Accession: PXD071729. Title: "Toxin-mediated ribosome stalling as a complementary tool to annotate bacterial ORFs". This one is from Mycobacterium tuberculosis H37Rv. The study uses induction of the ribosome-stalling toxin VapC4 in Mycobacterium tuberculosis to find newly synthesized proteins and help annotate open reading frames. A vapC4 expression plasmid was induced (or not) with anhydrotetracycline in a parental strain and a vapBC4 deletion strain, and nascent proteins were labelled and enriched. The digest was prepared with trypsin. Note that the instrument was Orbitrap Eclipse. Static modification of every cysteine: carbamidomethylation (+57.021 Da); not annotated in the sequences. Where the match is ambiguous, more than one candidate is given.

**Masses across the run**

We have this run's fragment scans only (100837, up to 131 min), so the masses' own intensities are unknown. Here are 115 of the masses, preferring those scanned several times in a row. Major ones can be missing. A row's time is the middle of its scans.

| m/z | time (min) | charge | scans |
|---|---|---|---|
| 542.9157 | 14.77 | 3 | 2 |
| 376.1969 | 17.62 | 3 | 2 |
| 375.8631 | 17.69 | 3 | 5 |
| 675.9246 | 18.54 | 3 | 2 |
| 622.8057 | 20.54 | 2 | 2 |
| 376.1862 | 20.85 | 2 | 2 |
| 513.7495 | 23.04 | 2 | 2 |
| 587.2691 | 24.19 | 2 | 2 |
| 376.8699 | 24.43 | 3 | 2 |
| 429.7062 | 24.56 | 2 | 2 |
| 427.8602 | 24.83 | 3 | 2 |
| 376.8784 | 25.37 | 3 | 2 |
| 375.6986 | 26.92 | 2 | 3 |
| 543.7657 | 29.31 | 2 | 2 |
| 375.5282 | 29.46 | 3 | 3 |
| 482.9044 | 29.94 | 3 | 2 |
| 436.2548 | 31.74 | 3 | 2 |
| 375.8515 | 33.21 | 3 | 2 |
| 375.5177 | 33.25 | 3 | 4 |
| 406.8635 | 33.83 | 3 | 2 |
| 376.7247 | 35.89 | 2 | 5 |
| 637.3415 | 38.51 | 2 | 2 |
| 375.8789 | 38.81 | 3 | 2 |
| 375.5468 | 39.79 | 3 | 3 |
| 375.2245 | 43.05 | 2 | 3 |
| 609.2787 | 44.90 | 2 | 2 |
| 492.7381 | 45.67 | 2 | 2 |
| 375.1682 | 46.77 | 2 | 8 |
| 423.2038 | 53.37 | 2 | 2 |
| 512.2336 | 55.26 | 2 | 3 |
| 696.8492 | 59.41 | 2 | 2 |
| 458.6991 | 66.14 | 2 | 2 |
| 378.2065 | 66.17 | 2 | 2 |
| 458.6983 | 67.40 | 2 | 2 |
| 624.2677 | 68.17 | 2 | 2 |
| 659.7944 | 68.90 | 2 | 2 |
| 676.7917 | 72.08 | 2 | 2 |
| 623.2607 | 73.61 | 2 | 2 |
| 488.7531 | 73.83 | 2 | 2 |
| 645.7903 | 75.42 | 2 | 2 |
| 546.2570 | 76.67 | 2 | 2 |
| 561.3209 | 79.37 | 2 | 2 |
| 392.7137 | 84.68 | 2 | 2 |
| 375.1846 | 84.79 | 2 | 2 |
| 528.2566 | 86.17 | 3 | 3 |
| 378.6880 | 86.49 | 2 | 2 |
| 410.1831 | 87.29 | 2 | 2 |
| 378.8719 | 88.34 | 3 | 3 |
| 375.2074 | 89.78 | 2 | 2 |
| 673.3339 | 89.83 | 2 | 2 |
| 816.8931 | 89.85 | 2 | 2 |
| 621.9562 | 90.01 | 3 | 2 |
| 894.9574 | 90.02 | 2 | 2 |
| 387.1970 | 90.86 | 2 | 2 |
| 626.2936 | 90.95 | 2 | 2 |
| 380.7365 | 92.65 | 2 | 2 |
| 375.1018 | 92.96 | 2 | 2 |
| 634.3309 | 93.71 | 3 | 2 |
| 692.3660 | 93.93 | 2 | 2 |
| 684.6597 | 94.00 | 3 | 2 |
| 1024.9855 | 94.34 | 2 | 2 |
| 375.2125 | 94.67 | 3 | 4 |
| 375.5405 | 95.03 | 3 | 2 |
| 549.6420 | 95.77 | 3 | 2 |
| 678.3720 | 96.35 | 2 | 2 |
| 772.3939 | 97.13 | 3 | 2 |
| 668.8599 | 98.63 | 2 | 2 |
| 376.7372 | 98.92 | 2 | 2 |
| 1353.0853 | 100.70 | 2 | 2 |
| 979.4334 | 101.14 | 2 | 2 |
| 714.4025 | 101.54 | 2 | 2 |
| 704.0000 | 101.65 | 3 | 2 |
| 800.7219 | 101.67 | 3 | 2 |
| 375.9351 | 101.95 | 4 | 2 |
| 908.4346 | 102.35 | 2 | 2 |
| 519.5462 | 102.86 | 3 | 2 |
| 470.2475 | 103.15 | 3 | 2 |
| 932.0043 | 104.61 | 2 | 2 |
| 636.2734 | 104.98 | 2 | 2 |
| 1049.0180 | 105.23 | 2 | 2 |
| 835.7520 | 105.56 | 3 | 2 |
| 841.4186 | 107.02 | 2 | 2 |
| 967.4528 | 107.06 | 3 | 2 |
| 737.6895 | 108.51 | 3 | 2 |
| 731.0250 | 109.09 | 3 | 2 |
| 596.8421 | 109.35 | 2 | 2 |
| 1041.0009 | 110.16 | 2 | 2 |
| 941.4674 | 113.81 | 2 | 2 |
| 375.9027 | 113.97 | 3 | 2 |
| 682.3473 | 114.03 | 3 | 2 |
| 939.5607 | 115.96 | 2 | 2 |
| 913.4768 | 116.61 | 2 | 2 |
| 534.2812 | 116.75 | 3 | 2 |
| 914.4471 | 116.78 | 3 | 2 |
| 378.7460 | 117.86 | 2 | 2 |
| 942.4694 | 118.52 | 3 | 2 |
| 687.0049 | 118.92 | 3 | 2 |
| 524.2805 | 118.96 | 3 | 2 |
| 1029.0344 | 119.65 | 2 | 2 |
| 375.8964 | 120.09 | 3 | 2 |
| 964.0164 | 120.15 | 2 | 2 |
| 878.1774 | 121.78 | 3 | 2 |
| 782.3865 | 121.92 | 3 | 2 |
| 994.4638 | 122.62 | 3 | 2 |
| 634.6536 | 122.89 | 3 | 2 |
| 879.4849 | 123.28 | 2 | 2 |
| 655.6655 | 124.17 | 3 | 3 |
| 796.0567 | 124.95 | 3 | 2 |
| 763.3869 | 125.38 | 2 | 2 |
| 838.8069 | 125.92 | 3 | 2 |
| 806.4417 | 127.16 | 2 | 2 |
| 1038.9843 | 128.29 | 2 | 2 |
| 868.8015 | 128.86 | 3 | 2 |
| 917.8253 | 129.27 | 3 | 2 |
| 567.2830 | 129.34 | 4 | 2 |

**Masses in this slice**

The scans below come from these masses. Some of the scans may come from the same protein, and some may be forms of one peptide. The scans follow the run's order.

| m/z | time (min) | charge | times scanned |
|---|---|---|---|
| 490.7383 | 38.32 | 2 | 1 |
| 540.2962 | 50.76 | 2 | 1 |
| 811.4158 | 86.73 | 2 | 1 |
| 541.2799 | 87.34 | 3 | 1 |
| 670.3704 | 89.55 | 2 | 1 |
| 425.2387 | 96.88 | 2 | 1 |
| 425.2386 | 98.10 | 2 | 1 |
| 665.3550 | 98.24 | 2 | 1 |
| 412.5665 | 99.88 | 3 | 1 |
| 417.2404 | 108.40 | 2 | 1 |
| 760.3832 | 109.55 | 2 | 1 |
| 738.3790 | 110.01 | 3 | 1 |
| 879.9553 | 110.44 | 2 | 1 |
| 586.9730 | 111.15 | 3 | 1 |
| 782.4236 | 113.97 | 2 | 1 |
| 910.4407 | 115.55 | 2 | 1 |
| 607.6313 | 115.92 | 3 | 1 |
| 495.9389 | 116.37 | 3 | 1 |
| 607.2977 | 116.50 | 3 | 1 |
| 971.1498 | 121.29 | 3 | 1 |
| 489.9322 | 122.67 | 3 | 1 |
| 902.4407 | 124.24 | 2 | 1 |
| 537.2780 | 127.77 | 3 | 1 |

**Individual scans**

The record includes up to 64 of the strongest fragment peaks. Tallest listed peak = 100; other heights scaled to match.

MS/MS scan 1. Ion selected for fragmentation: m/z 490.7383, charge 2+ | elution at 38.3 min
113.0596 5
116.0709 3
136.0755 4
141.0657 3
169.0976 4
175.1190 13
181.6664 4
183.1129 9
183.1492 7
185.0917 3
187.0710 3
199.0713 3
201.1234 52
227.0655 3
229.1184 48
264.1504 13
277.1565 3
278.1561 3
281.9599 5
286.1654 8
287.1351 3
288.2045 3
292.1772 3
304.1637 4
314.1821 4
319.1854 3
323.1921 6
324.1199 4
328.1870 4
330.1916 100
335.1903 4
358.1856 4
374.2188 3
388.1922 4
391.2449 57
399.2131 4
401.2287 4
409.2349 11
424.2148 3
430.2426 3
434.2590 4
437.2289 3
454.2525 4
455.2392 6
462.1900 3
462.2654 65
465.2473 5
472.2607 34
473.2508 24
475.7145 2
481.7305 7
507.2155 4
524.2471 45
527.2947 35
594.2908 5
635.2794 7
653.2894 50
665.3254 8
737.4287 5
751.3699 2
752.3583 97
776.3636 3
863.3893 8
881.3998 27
Annotated peaks: 175.1190 = y(1)+ | 304.1637 = y(2)+ | 524.2471 = y(4)+ | 653.2894 = y(5)+ | 752.3583 = y(6)+ | 881.3998 = y(7)+ | 229.1184 = b(2)+ | 328.1870 = b(3)+ | 287.1351 = y(2)-NH3+ | 507.2155 = y(4)-NH3+ | 635.2794 = y(5)-H2O+ | 863.3893 = y(7)-H2O+ | 201.1234 = a(2)+ | 481.7305 = prec-H2O++ | 187.0710 = int(EG) | 136.0755 = imm(Y)
Best match: VEVEGYER
Estimated confidence: near certain
Protein: Uncharacterized protein (Rv1778c, O33181)

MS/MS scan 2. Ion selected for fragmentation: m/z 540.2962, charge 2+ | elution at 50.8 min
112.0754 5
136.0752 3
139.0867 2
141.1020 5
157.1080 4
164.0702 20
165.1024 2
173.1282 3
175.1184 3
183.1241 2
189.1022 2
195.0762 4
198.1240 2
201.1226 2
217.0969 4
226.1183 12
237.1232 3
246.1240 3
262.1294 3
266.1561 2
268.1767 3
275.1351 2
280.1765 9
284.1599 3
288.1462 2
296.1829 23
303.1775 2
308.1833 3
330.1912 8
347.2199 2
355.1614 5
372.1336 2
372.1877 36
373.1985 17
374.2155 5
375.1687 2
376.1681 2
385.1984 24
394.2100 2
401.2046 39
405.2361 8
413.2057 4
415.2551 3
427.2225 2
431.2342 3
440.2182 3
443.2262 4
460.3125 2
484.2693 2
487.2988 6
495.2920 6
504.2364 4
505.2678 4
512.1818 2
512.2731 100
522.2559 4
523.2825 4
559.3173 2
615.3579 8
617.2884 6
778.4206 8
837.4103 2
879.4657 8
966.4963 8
Annotated peaks: 175.1184 = y(1)+ | 303.1775 = y(2)+ | 374.2155 = y(3)+ | 487.2988 = y(4)+ | 615.3579 = y(5)+ | 308.1833 = y(5)++ | 778.4206 = y(6)+ | 879.4657 = y(7)+ | 966.4963 = y(8)+ | 201.1226 = b(2)+ | 157.1080 = y(1)-H2O+ | 431.2342 = y(7)-H2O++ | 284.1599 = b(3)-H2O+ | 173.1282 = a(2)+ | 136.0752 = imm(Y)
Best match: LSTYQLAQR
Estimated confidence: very likely
Protein: Ribonuclease VapC4 (vapC4, O07783)

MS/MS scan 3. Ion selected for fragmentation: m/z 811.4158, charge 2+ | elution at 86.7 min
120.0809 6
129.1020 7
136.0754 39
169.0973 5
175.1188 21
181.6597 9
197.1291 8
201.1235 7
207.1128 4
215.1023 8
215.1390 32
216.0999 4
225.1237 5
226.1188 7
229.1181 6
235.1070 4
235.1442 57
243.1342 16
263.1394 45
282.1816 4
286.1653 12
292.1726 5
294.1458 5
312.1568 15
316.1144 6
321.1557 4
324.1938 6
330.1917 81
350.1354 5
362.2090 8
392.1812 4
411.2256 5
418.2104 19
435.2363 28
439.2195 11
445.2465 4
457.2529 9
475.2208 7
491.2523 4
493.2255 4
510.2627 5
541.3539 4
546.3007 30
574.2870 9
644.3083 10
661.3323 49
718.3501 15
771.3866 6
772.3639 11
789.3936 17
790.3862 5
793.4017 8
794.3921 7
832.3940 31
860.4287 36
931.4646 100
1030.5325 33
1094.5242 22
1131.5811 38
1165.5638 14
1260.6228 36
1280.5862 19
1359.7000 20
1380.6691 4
Annotated peaks: 175.1188 = y(1)+ | 435.2363 = y(3)+ | 661.3323 = y(5)+ | 789.3936 = y(6)+ | 860.4287 = y(7)+ | 931.4646 = y(8)+ | 1030.5325 = y(9)+ | 1131.5811 = y(10)+ | 1260.6228 = y(11)+ | 1359.7000 = y(12)+ | 263.1394 = b(2)+ | 362.2090 = b(3)+ | 491.2523 = b(4)+ | 321.1557 = y(2)-NH3+ | 418.2104 = y(3)-NH3+ | 644.3083 = y(5)-NH3+ | 771.3866 = y(6)-H2O+ | 772.3639 = y(6)-NH3+ | 574.2870 = b(5)-H2O+ | 235.1442 = a(2)+ | 201.1235 = int(TV) | 226.1188 = int(QP) | 229.1181 = int(VE) | 392.1812 = int(YVE) | 136.0754 = imm(Y)
Best match: VYVETVAAQPEPYR
Estimated confidence: near certain
Protein: Uncharacterized HTH-type transcriptional regulator Rv0472c (Rv0472c, P9WMD9)

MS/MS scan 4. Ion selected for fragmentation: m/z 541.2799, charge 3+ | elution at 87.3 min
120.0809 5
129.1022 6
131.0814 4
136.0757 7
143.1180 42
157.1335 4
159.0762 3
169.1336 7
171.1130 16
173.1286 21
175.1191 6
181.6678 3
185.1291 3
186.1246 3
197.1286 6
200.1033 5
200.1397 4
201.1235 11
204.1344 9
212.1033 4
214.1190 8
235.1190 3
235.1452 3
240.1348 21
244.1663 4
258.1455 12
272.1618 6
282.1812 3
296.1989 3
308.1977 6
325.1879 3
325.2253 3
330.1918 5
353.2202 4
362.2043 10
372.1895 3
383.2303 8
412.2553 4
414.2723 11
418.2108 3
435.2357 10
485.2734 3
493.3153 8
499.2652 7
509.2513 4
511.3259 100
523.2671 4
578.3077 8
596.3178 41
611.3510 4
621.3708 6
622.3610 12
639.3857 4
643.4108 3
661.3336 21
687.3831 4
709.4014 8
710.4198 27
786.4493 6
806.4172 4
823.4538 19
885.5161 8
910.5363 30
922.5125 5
Same neutral mass as scan 3, in a different charge state. Recurring here: scan 3's b(3)+, y(1)+, y(3)+ and y(5)+.
Annotated peaks: 175.1191 = y(1)+ | 435.2357 = y(3)+ | 661.3336 = y(5)+ | 362.2043 = b(3)+ | 418.2108 = y(3)-NH3+ | 235.1452 = a(2)+ | 136.0757 = imm(Y)
Best match: VYVETVAAQPEPYR
Estimated confidence: very likely
Protein: Uncharacterized HTH-type transcriptional regulator Rv0472c (Rv0472c, P9WMD9)
Further peaks fit a co-eluting peptide: GTVNLPHGTGK, 2+, precursor 540.79. Ions: 159.0762 = b(2)+ | 204.1344 = y(2)+ | 258.1455 = b(3)+ | 372.1895 = b(4)+ | 485.2734 = b(5)+ | 499.2652 = y(5)+ | 596.3178 = y(6)+ | 709.4014 = y(7)+ | 922.5125 = y(9)+

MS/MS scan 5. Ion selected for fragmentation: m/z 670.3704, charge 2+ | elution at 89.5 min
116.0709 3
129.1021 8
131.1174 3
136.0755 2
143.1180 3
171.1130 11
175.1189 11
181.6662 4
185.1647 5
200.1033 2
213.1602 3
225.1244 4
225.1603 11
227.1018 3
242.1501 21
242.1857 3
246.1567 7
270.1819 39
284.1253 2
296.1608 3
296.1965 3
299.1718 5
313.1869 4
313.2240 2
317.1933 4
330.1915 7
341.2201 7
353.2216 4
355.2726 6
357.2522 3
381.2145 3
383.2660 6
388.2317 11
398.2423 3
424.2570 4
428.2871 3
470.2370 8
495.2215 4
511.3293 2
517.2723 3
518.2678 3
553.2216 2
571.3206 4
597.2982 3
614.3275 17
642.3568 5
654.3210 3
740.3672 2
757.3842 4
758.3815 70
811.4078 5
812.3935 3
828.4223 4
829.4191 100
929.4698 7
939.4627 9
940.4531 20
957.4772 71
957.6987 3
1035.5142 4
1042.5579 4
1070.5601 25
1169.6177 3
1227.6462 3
Annotated peaks: 175.1189 = y(1)+ | 246.1567 = y(2)+ | 317.1933 = y(3)+ | 388.2317 = y(4)+ | 517.2723 = y(5)+ | 614.3275 = y(6)+ | 758.3815 = y(8)+ | 829.4191 = y(9)+ | 957.4772 = y(10)+ | 1070.5601 = y(11)+ | 171.1130 = b(2)+ | 270.1819 = b(3)+ | 383.2660 = b(4)+ | 511.3293 = b(5)+ | 597.2982 = y(6)-NH3+ | 654.3210 = y(7)-NH3+ | 740.3672 = y(8)-H2O+ | 811.4078 = y(9)-H2O+ | 812.3935 = y(9)-NH3+ | 939.4627 = y(10)-H2O+ | 940.4531 = y(10)-NH3+ | 470.2370 = y(10)-H2O++ | 143.1180 = a(2)+ | 242.1857 = a(3)+ | 355.2726 = a(4)+ | 185.1647 = int(VL-CO) | 200.1033 = int(QA) | 213.1602 = int(VL) | 227.1018 = int(PE) | 242.1501 = int(LQ) | 284.1253 = int(GPE) | 313.1869 = int(LQA) | 341.2201 = int(VLQ) | 398.2423 = int(GVLQ)
Best match: LGVLQASGPEAAAR
Estimated confidence: near certain
Protein: Ribonuclease VapC4 (vapC4, O07783)

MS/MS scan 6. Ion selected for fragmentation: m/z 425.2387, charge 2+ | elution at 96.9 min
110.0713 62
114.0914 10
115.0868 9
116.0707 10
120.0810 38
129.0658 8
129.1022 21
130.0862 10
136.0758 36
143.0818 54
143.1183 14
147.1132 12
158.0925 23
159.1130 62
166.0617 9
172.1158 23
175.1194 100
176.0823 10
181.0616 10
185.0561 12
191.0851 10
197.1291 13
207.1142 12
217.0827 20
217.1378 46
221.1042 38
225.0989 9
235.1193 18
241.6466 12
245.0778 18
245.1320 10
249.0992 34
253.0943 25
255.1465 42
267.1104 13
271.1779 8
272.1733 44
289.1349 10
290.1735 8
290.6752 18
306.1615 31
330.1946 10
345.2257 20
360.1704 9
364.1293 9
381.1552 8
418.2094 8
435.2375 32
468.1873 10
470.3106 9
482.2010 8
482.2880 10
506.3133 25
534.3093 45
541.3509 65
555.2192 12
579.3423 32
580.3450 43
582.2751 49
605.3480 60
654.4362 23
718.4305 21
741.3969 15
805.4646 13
Annotated peaks: 175.1194 = y(1)+ | 435.2375 = y(3)+ | 534.3093 = y(4)+ | 605.3480 = y(5)+ | 718.4305 = y(6)+ | 245.1320 = b(2)+ | 158.0925 = y(1)-NH3+ | 271.1779 = y(2)-NH3+ | 418.2094 = y(3)-NH3+ | 470.3106 = y(4)-CH4SO+ | 541.3509 = y(5)-CH4SO+ | 654.4362 = y(6)-CH4SO+ | 217.1378 = a(2)+
Best match: MLAVM[Oxidation]LR
Estimated confidence: near certain
Protein: Uncharacterized HTH-type transcriptional regulator Rv0472c (Rv0472c, P9WMD9)

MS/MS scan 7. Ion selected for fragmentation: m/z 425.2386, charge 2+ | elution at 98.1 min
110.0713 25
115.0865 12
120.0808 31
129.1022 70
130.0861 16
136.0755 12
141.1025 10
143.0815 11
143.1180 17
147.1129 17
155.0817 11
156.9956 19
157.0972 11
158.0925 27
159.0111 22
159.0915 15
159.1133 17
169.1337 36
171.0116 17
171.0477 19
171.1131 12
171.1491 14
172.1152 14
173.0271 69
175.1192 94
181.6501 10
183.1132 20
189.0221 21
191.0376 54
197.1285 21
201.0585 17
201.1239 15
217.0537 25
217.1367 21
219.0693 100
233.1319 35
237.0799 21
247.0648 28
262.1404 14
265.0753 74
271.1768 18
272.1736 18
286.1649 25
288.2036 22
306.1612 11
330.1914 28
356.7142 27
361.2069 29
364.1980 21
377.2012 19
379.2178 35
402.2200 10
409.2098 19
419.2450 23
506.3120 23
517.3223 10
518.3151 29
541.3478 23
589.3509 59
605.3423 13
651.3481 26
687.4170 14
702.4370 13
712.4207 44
Annotated peaks: 175.1192 = y(1)+ | 288.2036 = y(2)+ | 419.2450 = y(3)+ | 518.3151 = y(4)+ | 589.3509 = y(5)+ | 702.4370 = y(6)+ | 158.0925 = y(1)-NH3+ | 271.1768 = y(2)-NH3+ | 402.2200 = y(3)-NH3+ | 197.1285 = b(2)-CH4SO+ | 233.1319 = a(2)+
Best match: M[Oxidation]LAVMLR
Estimated confidence: near certain
Protein: Uncharacterized HTH-type transcriptional regulator Rv0472c (Rv0472c, P9WMD9)

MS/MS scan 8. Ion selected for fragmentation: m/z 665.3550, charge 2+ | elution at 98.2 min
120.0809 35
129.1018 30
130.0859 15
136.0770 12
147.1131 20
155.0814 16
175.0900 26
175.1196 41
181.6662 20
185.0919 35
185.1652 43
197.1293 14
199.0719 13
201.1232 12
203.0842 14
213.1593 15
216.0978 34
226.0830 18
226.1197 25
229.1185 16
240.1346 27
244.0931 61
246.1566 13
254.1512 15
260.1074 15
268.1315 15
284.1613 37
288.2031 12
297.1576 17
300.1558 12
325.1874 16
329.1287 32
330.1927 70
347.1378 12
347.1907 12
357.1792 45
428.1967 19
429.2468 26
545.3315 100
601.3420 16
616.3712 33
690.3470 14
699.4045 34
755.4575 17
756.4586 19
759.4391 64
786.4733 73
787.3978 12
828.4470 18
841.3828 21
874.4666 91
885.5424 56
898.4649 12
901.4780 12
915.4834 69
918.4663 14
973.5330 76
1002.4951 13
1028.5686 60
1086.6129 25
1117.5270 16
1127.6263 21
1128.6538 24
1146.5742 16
Annotated peaks: 175.1196 = y(1)+ | 288.2031 = y(2)+ | 759.4391 = y(7)+ | 874.4666 = y(8)+ | 973.5330 = y(9)+ | 1086.6129 = y(10)+ | 244.0931 = b(2)+ | 357.1792 = b(3)+ | 226.0830 = b(2)-H2O+ | 216.0978 = a(2)+
Best match: NELVDGTIEAIR
Estimated confidence: near certain
Protein: Uncharacterized HTH-type transcriptional regulator Rv0472c (Rv0472c, P9WMD9)
Further peaks fit a co-eluting peptide: MAGSVVGLAPSTLK, 2+, precursor 665.87. Ions: 147.1131 = y(1)+ | 203.0842 = b(2)+ | 260.1074 = b(3)+ | 347.1378 = b(4)+ | 545.3315 = y(5)+ | 616.3712 = y(6)+ | 786.4733 = y(8)+ | 885.5424 = y(9)+

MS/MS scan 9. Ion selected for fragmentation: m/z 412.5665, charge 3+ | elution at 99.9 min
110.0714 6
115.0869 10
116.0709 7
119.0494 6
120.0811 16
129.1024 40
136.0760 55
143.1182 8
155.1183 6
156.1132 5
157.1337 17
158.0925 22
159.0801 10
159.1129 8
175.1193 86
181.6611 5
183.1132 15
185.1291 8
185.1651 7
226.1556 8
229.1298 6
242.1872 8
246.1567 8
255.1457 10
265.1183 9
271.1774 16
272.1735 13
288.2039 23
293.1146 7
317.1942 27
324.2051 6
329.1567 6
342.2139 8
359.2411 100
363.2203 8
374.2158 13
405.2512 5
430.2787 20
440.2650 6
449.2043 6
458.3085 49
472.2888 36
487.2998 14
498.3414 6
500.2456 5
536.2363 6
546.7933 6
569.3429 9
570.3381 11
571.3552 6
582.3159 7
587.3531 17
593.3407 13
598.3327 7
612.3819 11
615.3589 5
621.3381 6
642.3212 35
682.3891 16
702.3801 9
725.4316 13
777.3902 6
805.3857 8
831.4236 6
Relative to scan 2, this peptide measures about 156.10 Da heavier. Shared peaks include scan 2's y(1)+, y(3)+, y(4)+ and y(5)+.
Annotated peaks: 175.1193 = y(1)+ | 374.2158 = y(3)+ | 487.2998 = y(4)+ | 615.3589 = y(5)+ | 621.3381 = b(5)+ | 158.0925 = y(1)-NH3+ | 598.3327 = y(5)-NH3+ | 440.2650 = b(4)-H2O+ | 136.0760 = imm(Y)
Best match: RLSTYQLAQR
Estimated confidence: very likely
Protein: Ribonuclease VapC4 (vapC4, O07783)
Further peaks fit a co-eluting peptide: AAIRDDYLAAR, 3+, precursor 412.22. Ions: 246.1567 = y(2)+ | 317.1942 = y(3)+ | 430.2787 = y(4)+ | 593.3407 = y(5)+ | 642.3212 = b(6)+ | 805.3857 = b(7)+

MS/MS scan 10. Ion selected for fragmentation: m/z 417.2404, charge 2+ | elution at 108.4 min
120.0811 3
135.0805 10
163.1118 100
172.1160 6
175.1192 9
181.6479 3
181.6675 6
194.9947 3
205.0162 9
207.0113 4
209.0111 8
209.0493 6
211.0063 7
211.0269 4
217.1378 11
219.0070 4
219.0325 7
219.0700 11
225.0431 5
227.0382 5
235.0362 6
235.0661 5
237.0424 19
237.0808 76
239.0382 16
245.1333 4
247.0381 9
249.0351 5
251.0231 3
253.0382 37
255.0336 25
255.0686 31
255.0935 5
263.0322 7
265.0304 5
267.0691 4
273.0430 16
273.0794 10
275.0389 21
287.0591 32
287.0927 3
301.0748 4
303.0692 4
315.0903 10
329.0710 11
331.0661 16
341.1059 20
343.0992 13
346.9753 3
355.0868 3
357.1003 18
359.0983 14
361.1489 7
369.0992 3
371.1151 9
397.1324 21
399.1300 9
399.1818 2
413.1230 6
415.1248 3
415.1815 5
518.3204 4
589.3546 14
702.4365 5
Against scan 7, this peptide measures about 16.00 Da lighter. Recurring here: that scan's y(1)+, y(4)+, y(5)+ and y(6)+.
Annotated peaks: 175.1192 = y(1)+ | 518.3204 = y(4)+ | 589.3546 = y(5)+ | 702.4365 = y(6)+ | 245.1333 = b(2)+ | 217.1378 = a(2)+
Best match: MLAVMLR
Estimated confidence: very likely
Protein: Uncharacterized HTH-type transcriptional regulator Rv0472c (Rv0472c, P9WMD9)

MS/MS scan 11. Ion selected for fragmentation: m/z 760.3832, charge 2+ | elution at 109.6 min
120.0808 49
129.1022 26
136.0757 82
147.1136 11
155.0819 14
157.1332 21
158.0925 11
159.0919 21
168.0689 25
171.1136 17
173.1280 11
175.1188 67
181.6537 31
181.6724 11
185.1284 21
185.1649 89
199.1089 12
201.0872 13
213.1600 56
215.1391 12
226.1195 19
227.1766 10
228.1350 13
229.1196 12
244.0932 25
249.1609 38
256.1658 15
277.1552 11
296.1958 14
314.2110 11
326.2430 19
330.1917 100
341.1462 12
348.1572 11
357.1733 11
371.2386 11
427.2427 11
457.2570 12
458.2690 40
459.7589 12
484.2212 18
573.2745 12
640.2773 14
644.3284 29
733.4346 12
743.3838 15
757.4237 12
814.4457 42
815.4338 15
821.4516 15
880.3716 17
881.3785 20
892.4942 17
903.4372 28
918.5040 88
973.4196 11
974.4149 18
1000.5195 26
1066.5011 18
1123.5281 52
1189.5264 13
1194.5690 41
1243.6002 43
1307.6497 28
Annotated peaks: 175.1188 = y(1)+ | 371.2386 = y(3)+ | 458.2690 = y(4)+ | 644.3284 = y(6)+ | 757.4237 = y(7)+ | 814.4457 = y(8)+ | 1000.5195 = y(9)+ | 1243.6002 = y(12)+ | 277.1552 = b(2)+ | 158.0925 = y(1)-NH3+ | 249.1609 = a(2)+ | 228.1350 = int(LGG) | 244.0932 = int(GGE) | 357.1733 = int(LGGE) | 136.0757 = imm(Y) | 159.0919 = imm(W)
Best match: YLGGEWGLADSPVR
Estimated confidence: near certain
Protein: DUF2332 domain-containing protein (Rv0690c, I6Y4G1)
Further peaks fit a co-eluting peptide: IVLAGYDEELLER, 2+, precursor 760.40. Ions: 213.1600 = b(2)+ | 326.2430 = b(3)+ | 903.4372 = y(7)+ | 1066.5011 = y(8)+ | 1123.5281 = y(9)+ | 1194.5690 = y(10)+ | 1307.6497 = y(11)+

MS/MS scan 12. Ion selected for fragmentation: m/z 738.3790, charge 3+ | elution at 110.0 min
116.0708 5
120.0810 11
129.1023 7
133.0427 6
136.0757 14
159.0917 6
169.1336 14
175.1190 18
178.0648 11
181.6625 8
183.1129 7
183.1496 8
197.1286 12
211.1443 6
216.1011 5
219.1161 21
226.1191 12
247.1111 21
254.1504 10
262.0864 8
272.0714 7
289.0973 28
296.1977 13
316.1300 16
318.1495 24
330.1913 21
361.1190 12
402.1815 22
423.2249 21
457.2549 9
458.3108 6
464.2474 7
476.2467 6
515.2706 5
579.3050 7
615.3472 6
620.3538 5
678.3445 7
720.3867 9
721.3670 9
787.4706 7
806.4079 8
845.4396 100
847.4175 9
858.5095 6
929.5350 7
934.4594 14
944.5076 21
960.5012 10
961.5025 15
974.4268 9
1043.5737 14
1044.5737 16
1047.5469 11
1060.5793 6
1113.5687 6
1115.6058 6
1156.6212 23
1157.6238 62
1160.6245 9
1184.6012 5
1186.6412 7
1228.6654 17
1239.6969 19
Annotated peaks: 175.1190 = y(1)+ | 457.2549 = y(4)+ | 845.4396 = y(8)+ | 423.2249 = y(8)++ | 944.5076 = y(9)+ | 1043.5737 = y(10)+ | 1239.6969 = y(12)+ | 620.3538 = y(12)++ | 289.0973 = b(2)+ | 402.1815 = b(3)+ | 515.2706 = b(4)+ | 974.4268 = b(9)+ | 464.2474 = y(9)-NH3++ | 272.0714 = b(2)-NH3+ | 133.0427 = a(1)+ | 254.1504 = int(VPG) | 296.1977 = int(PVV) | 1044.5737 = y(10)+ iso1
Best match: CQLLTADGDPVVVPGPHGPQR
Estimated confidence: very likely
Protein: Uncharacterized protein (Rv1778c, O33181)
Further peaks fit a co-eluting peptide: M[Oxidation]VAPVLEEIATER, 2+, precursor 737.39. Ions: 247.1111 = b(2)+ | 318.1495 = b(3)+ | 476.2467 = y(4)+ | 847.4175 = y(7)+ | 960.5012 = y(8)+ | 1156.6212 = y(10)+

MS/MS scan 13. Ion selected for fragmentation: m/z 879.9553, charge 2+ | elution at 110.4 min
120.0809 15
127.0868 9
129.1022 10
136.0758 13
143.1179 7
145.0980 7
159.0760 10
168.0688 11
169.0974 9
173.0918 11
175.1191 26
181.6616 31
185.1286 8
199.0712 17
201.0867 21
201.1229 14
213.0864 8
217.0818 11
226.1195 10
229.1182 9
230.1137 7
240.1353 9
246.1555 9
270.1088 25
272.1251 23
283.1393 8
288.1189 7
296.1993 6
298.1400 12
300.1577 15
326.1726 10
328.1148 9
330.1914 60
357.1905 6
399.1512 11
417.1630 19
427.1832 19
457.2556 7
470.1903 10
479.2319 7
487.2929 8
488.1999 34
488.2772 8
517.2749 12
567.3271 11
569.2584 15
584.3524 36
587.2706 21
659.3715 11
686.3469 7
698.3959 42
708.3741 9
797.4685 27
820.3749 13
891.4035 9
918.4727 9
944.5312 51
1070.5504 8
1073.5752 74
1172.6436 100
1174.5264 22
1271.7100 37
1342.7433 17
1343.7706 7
Annotated peaks: 175.1191 = y(1)+ | 246.1555 = y(2)+ | 584.3524 = y(5)+ | 698.3959 = y(6)+ | 797.4685 = y(7)+ | 944.5312 = y(8)+ | 1073.5752 = y(9)+ | 1172.6436 = y(10)+ | 1271.7100 = y(11)+ | 1342.7433 = y(12)+ | 217.0818 = b(2)+ | 288.1189 = b(3)+ | 417.1630 = b(4)+ | 488.1999 = b(5)+ | 587.2706 = b(6)+ | 357.1905 = y(3)-NH3+ | 567.3271 = y(5)-NH3+ | 199.0712 = b(2)-H2O+ | 270.1088 = b(3)-H2O+ | 399.1512 = b(4)-H2O+ | 470.1903 = b(5)-H2O+ | 569.2584 = b(6)-H2O+ | 145.0980 = int(TA-CO) | 173.0918 = int(TA) | 201.0867 = int(AE) | 201.1229 = int(VE-CO) | 229.1182 = int(VE) | 272.1251 = int(AEA) | 300.1577 = int(EAV) | 120.0809 = imm(F)
Best match: DTAEAVVEFVNPIQAR
Estimated confidence: near certain
Protein: Tryptophan--tRNA ligase (trpS, P9WFT3)

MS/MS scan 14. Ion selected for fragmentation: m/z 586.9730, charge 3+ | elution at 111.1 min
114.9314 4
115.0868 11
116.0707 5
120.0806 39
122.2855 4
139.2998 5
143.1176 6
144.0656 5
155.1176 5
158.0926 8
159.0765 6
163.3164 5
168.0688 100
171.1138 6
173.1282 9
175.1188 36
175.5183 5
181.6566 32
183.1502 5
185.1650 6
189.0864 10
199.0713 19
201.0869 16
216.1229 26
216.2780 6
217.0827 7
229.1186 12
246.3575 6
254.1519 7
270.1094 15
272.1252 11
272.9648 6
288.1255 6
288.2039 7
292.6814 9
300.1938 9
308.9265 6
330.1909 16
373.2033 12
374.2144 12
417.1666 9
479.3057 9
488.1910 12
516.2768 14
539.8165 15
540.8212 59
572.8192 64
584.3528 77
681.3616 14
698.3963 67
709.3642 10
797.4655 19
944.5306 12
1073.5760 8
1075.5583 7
The same neutral mass as scan 13, at another charge. Recurring here: scan 13's b(4)+, b(5)+, y(1)+, y(5)+, y(6)+, y(7)+, y(8)+ and y(9)+.
Annotated peaks: 175.1188 = y(1)+ | 374.2144 = y(3)+ | 584.3528 = y(5)+ | 292.6814 = y(5)++ | 698.3963 = y(6)+ | 797.4655 = y(7)+ | 944.5306 = y(8)+ | 1073.5760 = y(9)+ | 217.0827 = b(2)+ | 417.1666 = b(4)+ | 488.1910 = b(5)+ | 158.0926 = y(1)-NH3+ | 681.3616 = y(6)-NH3+ | 199.0713 = b(2)-H2O+ | 270.1094 = b(3)-H2O+ | 189.0864 = a(2)+ | 143.1176 = int(AV-CO) | 171.1138 = int(AV) | 201.0869 = int(AE) | 229.1186 = int(VE) | 272.1252 = int(AEA) | 120.0806 = imm(F)
Best match: DTAEAVVEFVNPIQAR
Estimated confidence: near certain
Protein: Tryptophan--tRNA ligase (trpS, P9WFT3)

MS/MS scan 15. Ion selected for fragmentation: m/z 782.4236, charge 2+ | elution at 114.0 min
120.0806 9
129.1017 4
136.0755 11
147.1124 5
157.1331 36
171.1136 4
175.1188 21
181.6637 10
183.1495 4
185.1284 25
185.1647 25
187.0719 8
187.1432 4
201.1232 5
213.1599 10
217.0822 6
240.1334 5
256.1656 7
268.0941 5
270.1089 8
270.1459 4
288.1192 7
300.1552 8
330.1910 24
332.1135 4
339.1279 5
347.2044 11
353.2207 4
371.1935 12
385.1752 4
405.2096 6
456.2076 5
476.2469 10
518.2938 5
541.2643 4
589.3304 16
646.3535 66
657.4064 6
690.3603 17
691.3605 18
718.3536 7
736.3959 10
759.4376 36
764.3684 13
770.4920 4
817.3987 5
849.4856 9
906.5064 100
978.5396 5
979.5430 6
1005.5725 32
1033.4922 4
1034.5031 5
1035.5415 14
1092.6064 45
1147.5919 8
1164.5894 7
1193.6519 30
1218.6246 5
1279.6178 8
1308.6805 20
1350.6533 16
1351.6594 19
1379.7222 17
Annotated peaks: 175.1188 = y(1)+ | 347.2044 = y(3)+ | 476.2469 = y(4)+ | 589.3304 = y(5)+ | 646.3535 = y(6)+ | 759.4376 = y(7)+ | 906.5064 = y(8)+ | 1005.5725 = y(9)+ | 1092.6064 = y(10)+ | 1193.6519 = y(11)+ | 1308.6805 = y(12)+ | 1379.7222 = y(13)+ | 690.3603 = y(13)++ | 185.1284 = b(2)+ | 256.1656 = b(3)+ | 371.1935 = b(4)+ | 541.2643 = b(6)-H2O+ | 157.1331 = a(2)+ | 171.1136 = int(IG) | 187.0719 = int(AD) | 217.0822 = int(DT) | 270.1089 = int(ADT-H2O) | 288.1192 = int(ADT) | 300.1552 = int(LAD) | 120.0806 = imm(F)
Best match: ALADTSVFIGIEATR
Estimated confidence: near certain
Protein: Ribonuclease VapC4 (vapC4, O07783)

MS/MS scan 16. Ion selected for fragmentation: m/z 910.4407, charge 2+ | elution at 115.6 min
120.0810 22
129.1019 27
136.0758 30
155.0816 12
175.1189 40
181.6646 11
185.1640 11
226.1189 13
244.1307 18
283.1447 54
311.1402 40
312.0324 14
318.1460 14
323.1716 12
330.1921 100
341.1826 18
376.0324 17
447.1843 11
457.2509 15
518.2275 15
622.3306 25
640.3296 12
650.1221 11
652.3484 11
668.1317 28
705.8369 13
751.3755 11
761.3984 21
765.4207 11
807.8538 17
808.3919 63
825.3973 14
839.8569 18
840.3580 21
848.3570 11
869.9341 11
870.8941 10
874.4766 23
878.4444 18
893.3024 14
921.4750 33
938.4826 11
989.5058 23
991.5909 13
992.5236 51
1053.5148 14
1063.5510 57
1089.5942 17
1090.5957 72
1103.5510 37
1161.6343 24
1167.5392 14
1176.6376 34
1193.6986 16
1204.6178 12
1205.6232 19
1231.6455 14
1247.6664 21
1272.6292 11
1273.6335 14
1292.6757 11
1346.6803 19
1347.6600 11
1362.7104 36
Annotated peaks: 175.1189 = y(1)+ | 825.3973 = y(7)+ | 938.4826 = y(8)+ | 1053.5148 = y(9)+ | 1167.5392 = y(10)+ | 705.8369 = y(12)++ | 311.1402 = b(2)+ | 761.3984 = y(7)-CH4SO+ | 989.5058 = y(9)-CH4SO+ | 1103.5510 = y(10)-CH4SO+ | 1231.6455 = y(11)-CH4SO+ | 1346.6803 = y(12)-CH4SO+ | 283.1447 = a(2)+ | 878.4444 = prec-CH4SO++ | 120.0810 = imm(F) | 136.0758 = imm(Y)
Best match: YFVDKNDLTTAVM[Oxidation]MR
Estimated confidence: toss-up
Alternatives: YFVDKNDLTTAVMM[Oxidation]R - toss-up
Localization is not certain.
Protein: Uncharacterized HTH-type transcriptional regulator Rv0472c (Rv0472c, P9WMD9)

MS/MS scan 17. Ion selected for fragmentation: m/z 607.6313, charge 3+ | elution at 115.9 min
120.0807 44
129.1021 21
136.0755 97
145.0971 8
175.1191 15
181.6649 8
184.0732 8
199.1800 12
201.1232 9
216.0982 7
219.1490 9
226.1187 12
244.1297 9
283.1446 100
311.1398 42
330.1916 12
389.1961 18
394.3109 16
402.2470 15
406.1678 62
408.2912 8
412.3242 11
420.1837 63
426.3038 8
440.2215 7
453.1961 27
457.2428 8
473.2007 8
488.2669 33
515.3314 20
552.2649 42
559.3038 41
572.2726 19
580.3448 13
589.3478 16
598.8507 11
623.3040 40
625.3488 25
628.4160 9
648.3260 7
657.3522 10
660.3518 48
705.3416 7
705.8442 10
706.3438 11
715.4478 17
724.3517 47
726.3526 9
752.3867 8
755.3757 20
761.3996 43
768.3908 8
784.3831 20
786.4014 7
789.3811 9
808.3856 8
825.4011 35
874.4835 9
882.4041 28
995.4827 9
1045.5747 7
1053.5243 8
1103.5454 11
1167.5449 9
Annotated peaks: 175.1191 = y(1)+ | 453.1961 = y(3)+ | 552.2649 = y(4)+ | 623.3040 = y(5)+ | 724.3517 = y(6)+ | 825.4011 = y(7)+ | 1053.5243 = y(9)+ | 1167.5449 = y(10)+ | 648.3260 = y(11)++ | 705.8442 = y(12)++ | 755.3757 = y(13)++ | 311.1398 = b(2)+ | 882.4041 = b(7)+ | 995.4827 = b(8)+ | 389.1961 = y(3)-CH4SO+ | 488.2669 = y(4)-CH4SO+ | 559.3038 = y(5)-CH4SO+ | 660.3518 = y(6)-CH4SO+ | 706.3438 = y(6)-H2O+ | 761.3996 = y(7)-CH4SO+ | 874.4835 = y(8)-CH4SO+ | 283.1446 = a(2)+ | 244.1297 = int(DK) | 457.2428 = int(VDKN) | 473.2007 = int(DKND) | 120.0807 = imm(F) | 136.0755 = imm(Y)
Best match: YFVDKNDLTTAVMM[Oxidation]R with an M+1 precursor
Estimated confidence: toss-up
Alternatives: YFVDKNDLTTAVM[Oxidation]MR with an M+1 precursor - toss-up
Localization is not certain.
Protein: Uncharacterized HTH-type transcriptional regulator Rv0472c (Rv0472c, P9WMD9)

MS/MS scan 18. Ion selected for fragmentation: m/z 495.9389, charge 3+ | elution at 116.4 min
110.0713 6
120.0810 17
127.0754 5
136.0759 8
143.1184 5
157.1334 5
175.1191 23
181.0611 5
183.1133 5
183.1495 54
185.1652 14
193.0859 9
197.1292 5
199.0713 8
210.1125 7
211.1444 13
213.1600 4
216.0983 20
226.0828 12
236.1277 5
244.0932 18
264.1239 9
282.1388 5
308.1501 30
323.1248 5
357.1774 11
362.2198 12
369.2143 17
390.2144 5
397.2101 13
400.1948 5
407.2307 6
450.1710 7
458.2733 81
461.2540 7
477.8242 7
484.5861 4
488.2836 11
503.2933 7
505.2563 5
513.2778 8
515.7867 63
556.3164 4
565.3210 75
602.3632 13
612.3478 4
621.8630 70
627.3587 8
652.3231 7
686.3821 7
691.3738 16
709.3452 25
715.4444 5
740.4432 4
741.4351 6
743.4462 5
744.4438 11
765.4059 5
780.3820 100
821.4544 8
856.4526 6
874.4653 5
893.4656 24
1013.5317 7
Relative to scan 8, the neutral mass is about 156.10 Da heavier. The peaks in common include scan 8's b(2)+, b(3)+ and y(1)+.
Annotated peaks: 175.1191 = y(1)+ | 458.2733 = y(8)++ | 515.7867 = y(9)++ | 565.3210 = y(10)++ | 621.8630 = y(11)++ | 686.3821 = y(12)++ | 244.0932 = b(2)+ | 357.1774 = b(3)+ | 627.3587 = y(5)-NH3+ | 740.4432 = y(6)-NH3+ | 1013.5317 = y(9)-NH3+ | 556.3164 = y(10)-H2O++ | 226.0828 = b(2)-H2O+ | 216.0983 = a(2)+ | 185.1652 = int(LV-CO) | 213.1600 = int(LV)
Best match: NELVDGTIEAIRR
Estimated confidence: near certain
Protein: Uncharacterized HTH-type transcriptional regulator Rv0472c (Rv0472c, P9WMD9)

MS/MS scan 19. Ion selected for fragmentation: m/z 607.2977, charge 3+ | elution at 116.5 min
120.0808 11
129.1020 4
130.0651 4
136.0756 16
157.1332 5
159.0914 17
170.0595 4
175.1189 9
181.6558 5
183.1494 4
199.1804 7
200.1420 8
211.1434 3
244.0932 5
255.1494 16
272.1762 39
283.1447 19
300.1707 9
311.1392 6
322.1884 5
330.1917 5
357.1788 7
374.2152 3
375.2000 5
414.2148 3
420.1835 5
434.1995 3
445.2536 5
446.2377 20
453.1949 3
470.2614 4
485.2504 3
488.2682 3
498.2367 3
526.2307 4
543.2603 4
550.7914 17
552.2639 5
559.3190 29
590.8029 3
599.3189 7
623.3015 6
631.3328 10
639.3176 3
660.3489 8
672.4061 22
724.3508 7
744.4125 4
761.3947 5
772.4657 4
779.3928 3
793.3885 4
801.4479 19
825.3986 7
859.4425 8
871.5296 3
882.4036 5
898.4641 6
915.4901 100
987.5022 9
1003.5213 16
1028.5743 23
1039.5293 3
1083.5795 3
Annotated peaks: 175.1189 = y(1)+ | 453.1949 = y(3)+ | 552.2639 = y(4)+ | 623.3015 = y(5)+ | 724.3508 = y(6)+ | 825.3986 = y(7)+ | 311.1392 = b(2)+ | 882.4036 = b(7)+ | 488.2682 = y(4)-CH4SO+ | 660.3489 = y(6)-CH4SO+ | 761.3947 = y(7)-CH4SO+ | 639.3176 = y(11)-H2O++ | 283.1447 = a(2)+ | 120.0808 = imm(F) | 136.0756 = imm(Y)
Best match: YFVDKNDLTTAVM[Oxidation]MR
Estimated confidence: toss-up
Alternatives: YFVDKNDLTTAVMM[Oxidation]R - toss-up
Localization is not certain.
Protein: Uncharacterized HTH-type transcriptional regulator Rv0472c (Rv0472c, P9WMD9)
Further peaks fit a co-eluting peptide: WLNELIAAER, 2+, precursor 607.83. Ions: 300.1707 = b(2)+ | 375.2000 = y(3)+ | 414.2148 = b(3)+ | 446.2377 = y(4)+ | 543.2603 = b(4)+ | 559.3190 = y(5)+ | 672.4061 = y(6)+ | 801.4479 = y(7)+ | 915.4901 = y(8)+ | 1028.5743 = y(9)+

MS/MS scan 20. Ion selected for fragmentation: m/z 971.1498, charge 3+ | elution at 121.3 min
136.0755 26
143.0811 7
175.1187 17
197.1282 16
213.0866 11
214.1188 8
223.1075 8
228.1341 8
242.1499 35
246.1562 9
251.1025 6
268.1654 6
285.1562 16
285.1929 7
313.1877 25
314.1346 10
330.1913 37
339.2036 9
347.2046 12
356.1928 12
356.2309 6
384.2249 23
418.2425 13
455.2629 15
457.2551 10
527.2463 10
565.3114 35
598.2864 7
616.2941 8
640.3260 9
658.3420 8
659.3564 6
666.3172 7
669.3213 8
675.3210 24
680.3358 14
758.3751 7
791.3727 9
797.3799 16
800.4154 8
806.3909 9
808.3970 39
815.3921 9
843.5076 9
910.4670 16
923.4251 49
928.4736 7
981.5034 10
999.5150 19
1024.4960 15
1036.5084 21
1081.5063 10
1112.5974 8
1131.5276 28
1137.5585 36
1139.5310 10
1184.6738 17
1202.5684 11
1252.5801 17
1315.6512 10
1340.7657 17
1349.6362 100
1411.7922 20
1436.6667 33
Annotated peaks: 175.1187 = y(1)+ | 246.1562 = y(2)+ | 347.2046 = y(3)+ | 418.2425 = y(4)+ | 565.3114 = y(5)+ | 680.3358 = y(6)+ | 808.3970 = y(7)+ | 923.4251 = y(8)+ | 1036.5084 = y(9)+ | 1137.5585 = y(10)+ | 1252.5801 = y(11)+ | 1349.6362 = y(12)+ | 675.3210 = y(12)++ | 1436.6667 = y(13)+ | 143.0811 = b(2)+ | 242.1499 = b(3)+ | 313.1877 = b(4)+ | 384.2249 = b(5)+ | 455.2629 = b(6)+ | 815.3921 = b(10)+ | 928.4736 = b(11)+ | 999.5150 = b(12)+ | 1112.5974 = b(13)+ | 791.3727 = y(7)-NH3+ | 666.3172 = y(12)-H2O++ | 797.3799 = b(10)-H2O+ | 910.4670 = b(11)-H2O+ | 981.5034 = b(12)-H2O+ | 285.1929 = a(4)+ | 356.2309 = a(5)+ | 213.0866 = int(PD) | 214.1188 = int(AAA) | 223.1075 = int(SY-CO) | 251.1025 = int(SY) | 314.1346 = int(PDT) | 136.0755 = imm(Y)
Best match: AAVAAASDGTIALLSYSPDTLDQDFATAR
Estimated confidence: near certain
Protein: Uncharacterized protein Rv1362c (Rv1362c, P9WM01)
Further peaks fit a co-eluting peptide: GFVQVAGVNQVGVLLAQSR, 2+, precursor 971.55. Ions: 659.3564 = b(7)+ | 843.5076 = y(8)+ | 1184.6738 = y(11)+ | 1340.7657 = y(13)+

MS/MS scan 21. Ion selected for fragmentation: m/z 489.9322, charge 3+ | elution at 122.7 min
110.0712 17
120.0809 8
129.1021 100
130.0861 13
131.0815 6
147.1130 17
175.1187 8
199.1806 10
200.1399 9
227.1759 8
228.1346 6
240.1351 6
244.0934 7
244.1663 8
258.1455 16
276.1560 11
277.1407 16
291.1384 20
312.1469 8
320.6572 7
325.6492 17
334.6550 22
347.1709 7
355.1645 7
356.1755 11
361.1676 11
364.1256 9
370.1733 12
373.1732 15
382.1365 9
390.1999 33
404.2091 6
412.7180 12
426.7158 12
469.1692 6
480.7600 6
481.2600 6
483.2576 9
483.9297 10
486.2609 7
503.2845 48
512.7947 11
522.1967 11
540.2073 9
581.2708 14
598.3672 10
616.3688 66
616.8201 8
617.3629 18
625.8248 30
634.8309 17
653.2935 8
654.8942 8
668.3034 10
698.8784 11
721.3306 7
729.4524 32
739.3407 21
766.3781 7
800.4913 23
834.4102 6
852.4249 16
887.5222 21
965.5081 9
Annotated peaks: 147.1130 = y(1)+ | 276.1560 = y(2)+ | 390.1999 = y(3)+ | 503.2845 = y(4)+ | 616.3688 = y(5)+ | 729.4524 = y(6)+ | 800.4913 = y(7)+ | 887.5222 = y(8)+ | 512.7947 = y(9)++ | 634.8309 = y(11)++ | 698.8784 = y(12)++ | 200.1399 = b(2)+ | 581.2708 = b(5)+ | 291.1384 = b(5)++ | 668.3034 = b(6)+ | 334.6550 = b(6)++ | 739.3407 = b(7)+ | 370.1733 = b(7)++ | 852.4249 = b(8)+ | 426.7158 = b(8)++ | 965.5081 = b(9)+ | 483.2576 = b(9)++ | 129.1021 = y(1)-H2O+ | 130.0861 = y(1)-NH3+ | 258.1455 = y(2)-H2O+ | 373.1732 = y(3)-NH3+ | 486.2609 = y(4)-NH3+ | 625.8248 = y(11)-H2O++ | 325.6492 = b(6)-H2O++ | 721.3306 = b(7)-H2O+ | 361.1676 = b(7)-H2O++ | 834.4102 = b(8)-H2O+ | 483.9297 = prec-H2O+++ | 199.1806 = int(IL-CO) | 227.1759 = int(IL) | 228.1346 = int(LN) | 244.0934 = int(NE) | 364.1256 = int(EDH-H2O) | 382.1365 = int(EDH) | 469.1692 = int(EDHS) | 110.0712 = imm(H)
Best match: AKEDHSAILLNEK
Estimated confidence: near certain
Protein: Superoxide dismutase [Fe] (sodB, P9WGE7)

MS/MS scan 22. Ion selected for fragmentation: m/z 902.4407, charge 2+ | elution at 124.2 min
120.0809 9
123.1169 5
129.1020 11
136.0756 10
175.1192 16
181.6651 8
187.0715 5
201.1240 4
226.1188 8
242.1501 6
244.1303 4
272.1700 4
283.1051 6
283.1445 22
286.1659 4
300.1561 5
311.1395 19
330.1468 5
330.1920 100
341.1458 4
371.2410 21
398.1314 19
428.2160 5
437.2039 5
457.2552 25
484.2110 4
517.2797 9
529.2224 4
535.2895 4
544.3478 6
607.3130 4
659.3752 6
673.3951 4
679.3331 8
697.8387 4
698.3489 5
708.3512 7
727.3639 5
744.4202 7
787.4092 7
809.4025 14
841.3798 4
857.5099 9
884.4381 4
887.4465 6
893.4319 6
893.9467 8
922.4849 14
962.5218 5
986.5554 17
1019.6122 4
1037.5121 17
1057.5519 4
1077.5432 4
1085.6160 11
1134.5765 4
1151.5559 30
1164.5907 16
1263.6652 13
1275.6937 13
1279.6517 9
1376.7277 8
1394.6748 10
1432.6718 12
Annotated peaks: 175.1192 = y(1)+ | 437.2039 = y(3)+ | 708.3512 = y(6)+ | 809.4025 = y(7)+ | 922.4849 = y(8)+ | 1037.5121 = y(9)+ | 1151.5559 = y(10)+ | 1279.6517 = y(11)+ | 1394.6748 = y(12)+ | 697.8387 = y(12)++ | 311.1395 = b(2)+ | 283.1445 = a(2)+ | 893.4319 = prec-H2O++ | 120.0809 = imm(F) | 136.0756 = imm(Y)
Best match: YFVDKNDLTTAVMMR
Estimated confidence: near certain
Protein: Uncharacterized HTH-type transcriptional regulator Rv0472c (Rv0472c, P9WMD9)
Further peaks fit a co-eluting peptide: DALQLVSDDVTVLYPR, 2+, precursor 902.48. Ions: 187.0715 = b(2)+ | 272.1700 = y(2)+ | 300.1561 = b(3)+ | 428.2160 = b(4)+ | 1164.5907 = y(10)+ | 1263.6652 = y(11)+

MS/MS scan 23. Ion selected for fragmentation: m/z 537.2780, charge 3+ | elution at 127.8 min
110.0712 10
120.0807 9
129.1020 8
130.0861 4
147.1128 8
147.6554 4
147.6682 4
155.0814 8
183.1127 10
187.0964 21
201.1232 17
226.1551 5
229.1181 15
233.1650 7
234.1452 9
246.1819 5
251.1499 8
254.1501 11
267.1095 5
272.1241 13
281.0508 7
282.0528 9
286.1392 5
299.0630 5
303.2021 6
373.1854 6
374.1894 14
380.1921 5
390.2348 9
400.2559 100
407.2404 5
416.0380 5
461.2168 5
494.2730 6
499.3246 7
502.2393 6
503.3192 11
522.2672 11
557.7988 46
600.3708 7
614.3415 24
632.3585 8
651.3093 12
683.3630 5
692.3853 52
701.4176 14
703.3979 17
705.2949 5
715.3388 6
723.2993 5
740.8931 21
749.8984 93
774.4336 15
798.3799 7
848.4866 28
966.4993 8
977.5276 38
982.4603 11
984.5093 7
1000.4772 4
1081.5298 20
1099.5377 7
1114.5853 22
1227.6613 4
Annotated peaks: 147.1128 = y(1)+ | 234.1452 = y(2)+ | 390.2348 = y(4)+ | 503.3192 = y(5)+ | 632.3585 = y(6)+ | 703.3979 = y(7)+ | 774.4336 = y(8)+ | 723.2993 = b(6)+ | 129.1020 = y(1)-H2O+ | 130.0861 = y(1)-NH3+ | 461.2168 = b(4)-H2O+ | 705.2949 = b(6)-H2O+ | 233.1650 = a(2)+ | 120.0807 = imm(F)
Best match: FLSMDEIAAEIGVSK
Estimated confidence: near certain
Protein: Uncharacterized HTH-type transcriptional regulator Rv0472c (Rv0472c, P9WMD9)
Further peaks fit a co-eluting peptide: IDGVLHEFTTVPGVK, 3+, precursor 537.96. Ions: 229.1181 = b(2)+ | 246.1819 = y(2)+ | 286.1392 = b(3)+ | 303.2021 = y(3)+ | 400.2559 = y(4)+ | 499.3246 = y(5)+ | 600.3708 = y(6)+ | 701.4176 = y(7)+ | 848.4866 = y(8)+ | 977.5276 = y(9)+ | 1114.5853 = y(10)+

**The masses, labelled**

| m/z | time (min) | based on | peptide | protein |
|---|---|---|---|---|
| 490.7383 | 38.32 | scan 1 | VEVEGYER | Uncharacterized protein (O33181) |
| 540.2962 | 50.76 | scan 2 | LSTYQLAQR | vapC4 |
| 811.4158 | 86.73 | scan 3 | VYVETVAAQPEPYR | Rv0472c |
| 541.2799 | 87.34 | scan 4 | VYVETVAAQPEPYR | Rv0472c |
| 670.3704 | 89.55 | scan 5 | LGVLQASGPEAAAR | vapC4 |
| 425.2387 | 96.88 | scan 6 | MLAVM[Oxidation]LR | Rv0472c |
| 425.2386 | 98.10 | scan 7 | M[Oxidation]LAVMLR | Rv0472c |
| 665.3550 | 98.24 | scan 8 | NELVDGTIEAIR | Rv0472c |
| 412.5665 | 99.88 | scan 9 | RLSTYQLAQR | vapC4 |
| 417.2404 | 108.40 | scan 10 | MLAVMLR | Rv0472c |
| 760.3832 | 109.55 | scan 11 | YLGGEWGLADSPVR | DUF2332 domain-containing protein (I6Y4G1) |
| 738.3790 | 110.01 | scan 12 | CQLLTADGDPVVVPGPHGPQR | Uncharacterized protein (O33181) |
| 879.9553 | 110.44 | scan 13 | DTAEAVVEFVNPIQAR | trpS |
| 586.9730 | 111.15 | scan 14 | DTAEAVVEFVNPIQAR | trpS |
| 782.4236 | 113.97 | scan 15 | ALADTSVFIGIEATR | vapC4 |
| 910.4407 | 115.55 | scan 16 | YFVDKNDLTTAVM[Oxidation]MR (site uncertain) | Rv0472c |
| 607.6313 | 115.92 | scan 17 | YFVDKNDLTTAVMM[Oxidation]R with an M+1 precursor (site uncertain) | Rv0472c |
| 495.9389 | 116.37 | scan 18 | NELVDGTIEAIRR | Rv0472c |
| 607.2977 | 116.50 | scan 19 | YFVDKNDLTTAVM[Oxidation]MR (site uncertain) | Rv0472c |
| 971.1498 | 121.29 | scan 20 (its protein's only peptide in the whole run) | AAVAAASDGTIALLSYSPDTLDQDFATAR | Rv1362c (rests on one peptide) |
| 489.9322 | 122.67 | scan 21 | AKEDHSAILLNEK | sodB |
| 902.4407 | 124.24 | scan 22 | YFVDKNDLTTAVMMR | Rv0472c |
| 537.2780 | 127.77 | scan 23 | FLSMDEIAAEIGVSK | Rv0472c |

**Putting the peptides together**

- Scans 1 and 12: 2 peptides of Uncharacterized protein (Rv1778c, O33181). These scans cover residues 58-78 and 122-129 of its 149 residues.
- Scans 2, 5, 9 and 15: 4 peptides of Ribonuclease VapC4 (vapC4, O07783). These scans cover residues 6-20 and 43-66 of its 130 residues.
- Scans 3, 4, 6, 7, 8, 10, 16, 17, 18, 19, 22 and 23: 6 peptides of Uncharacterized HTH-type transcriptional regulator Rv0472c (Rv0472c, P9WMD9). These scans cover residues 28-40, 44-58, 64-78, 108-121 and 145-151 of its 234 residues.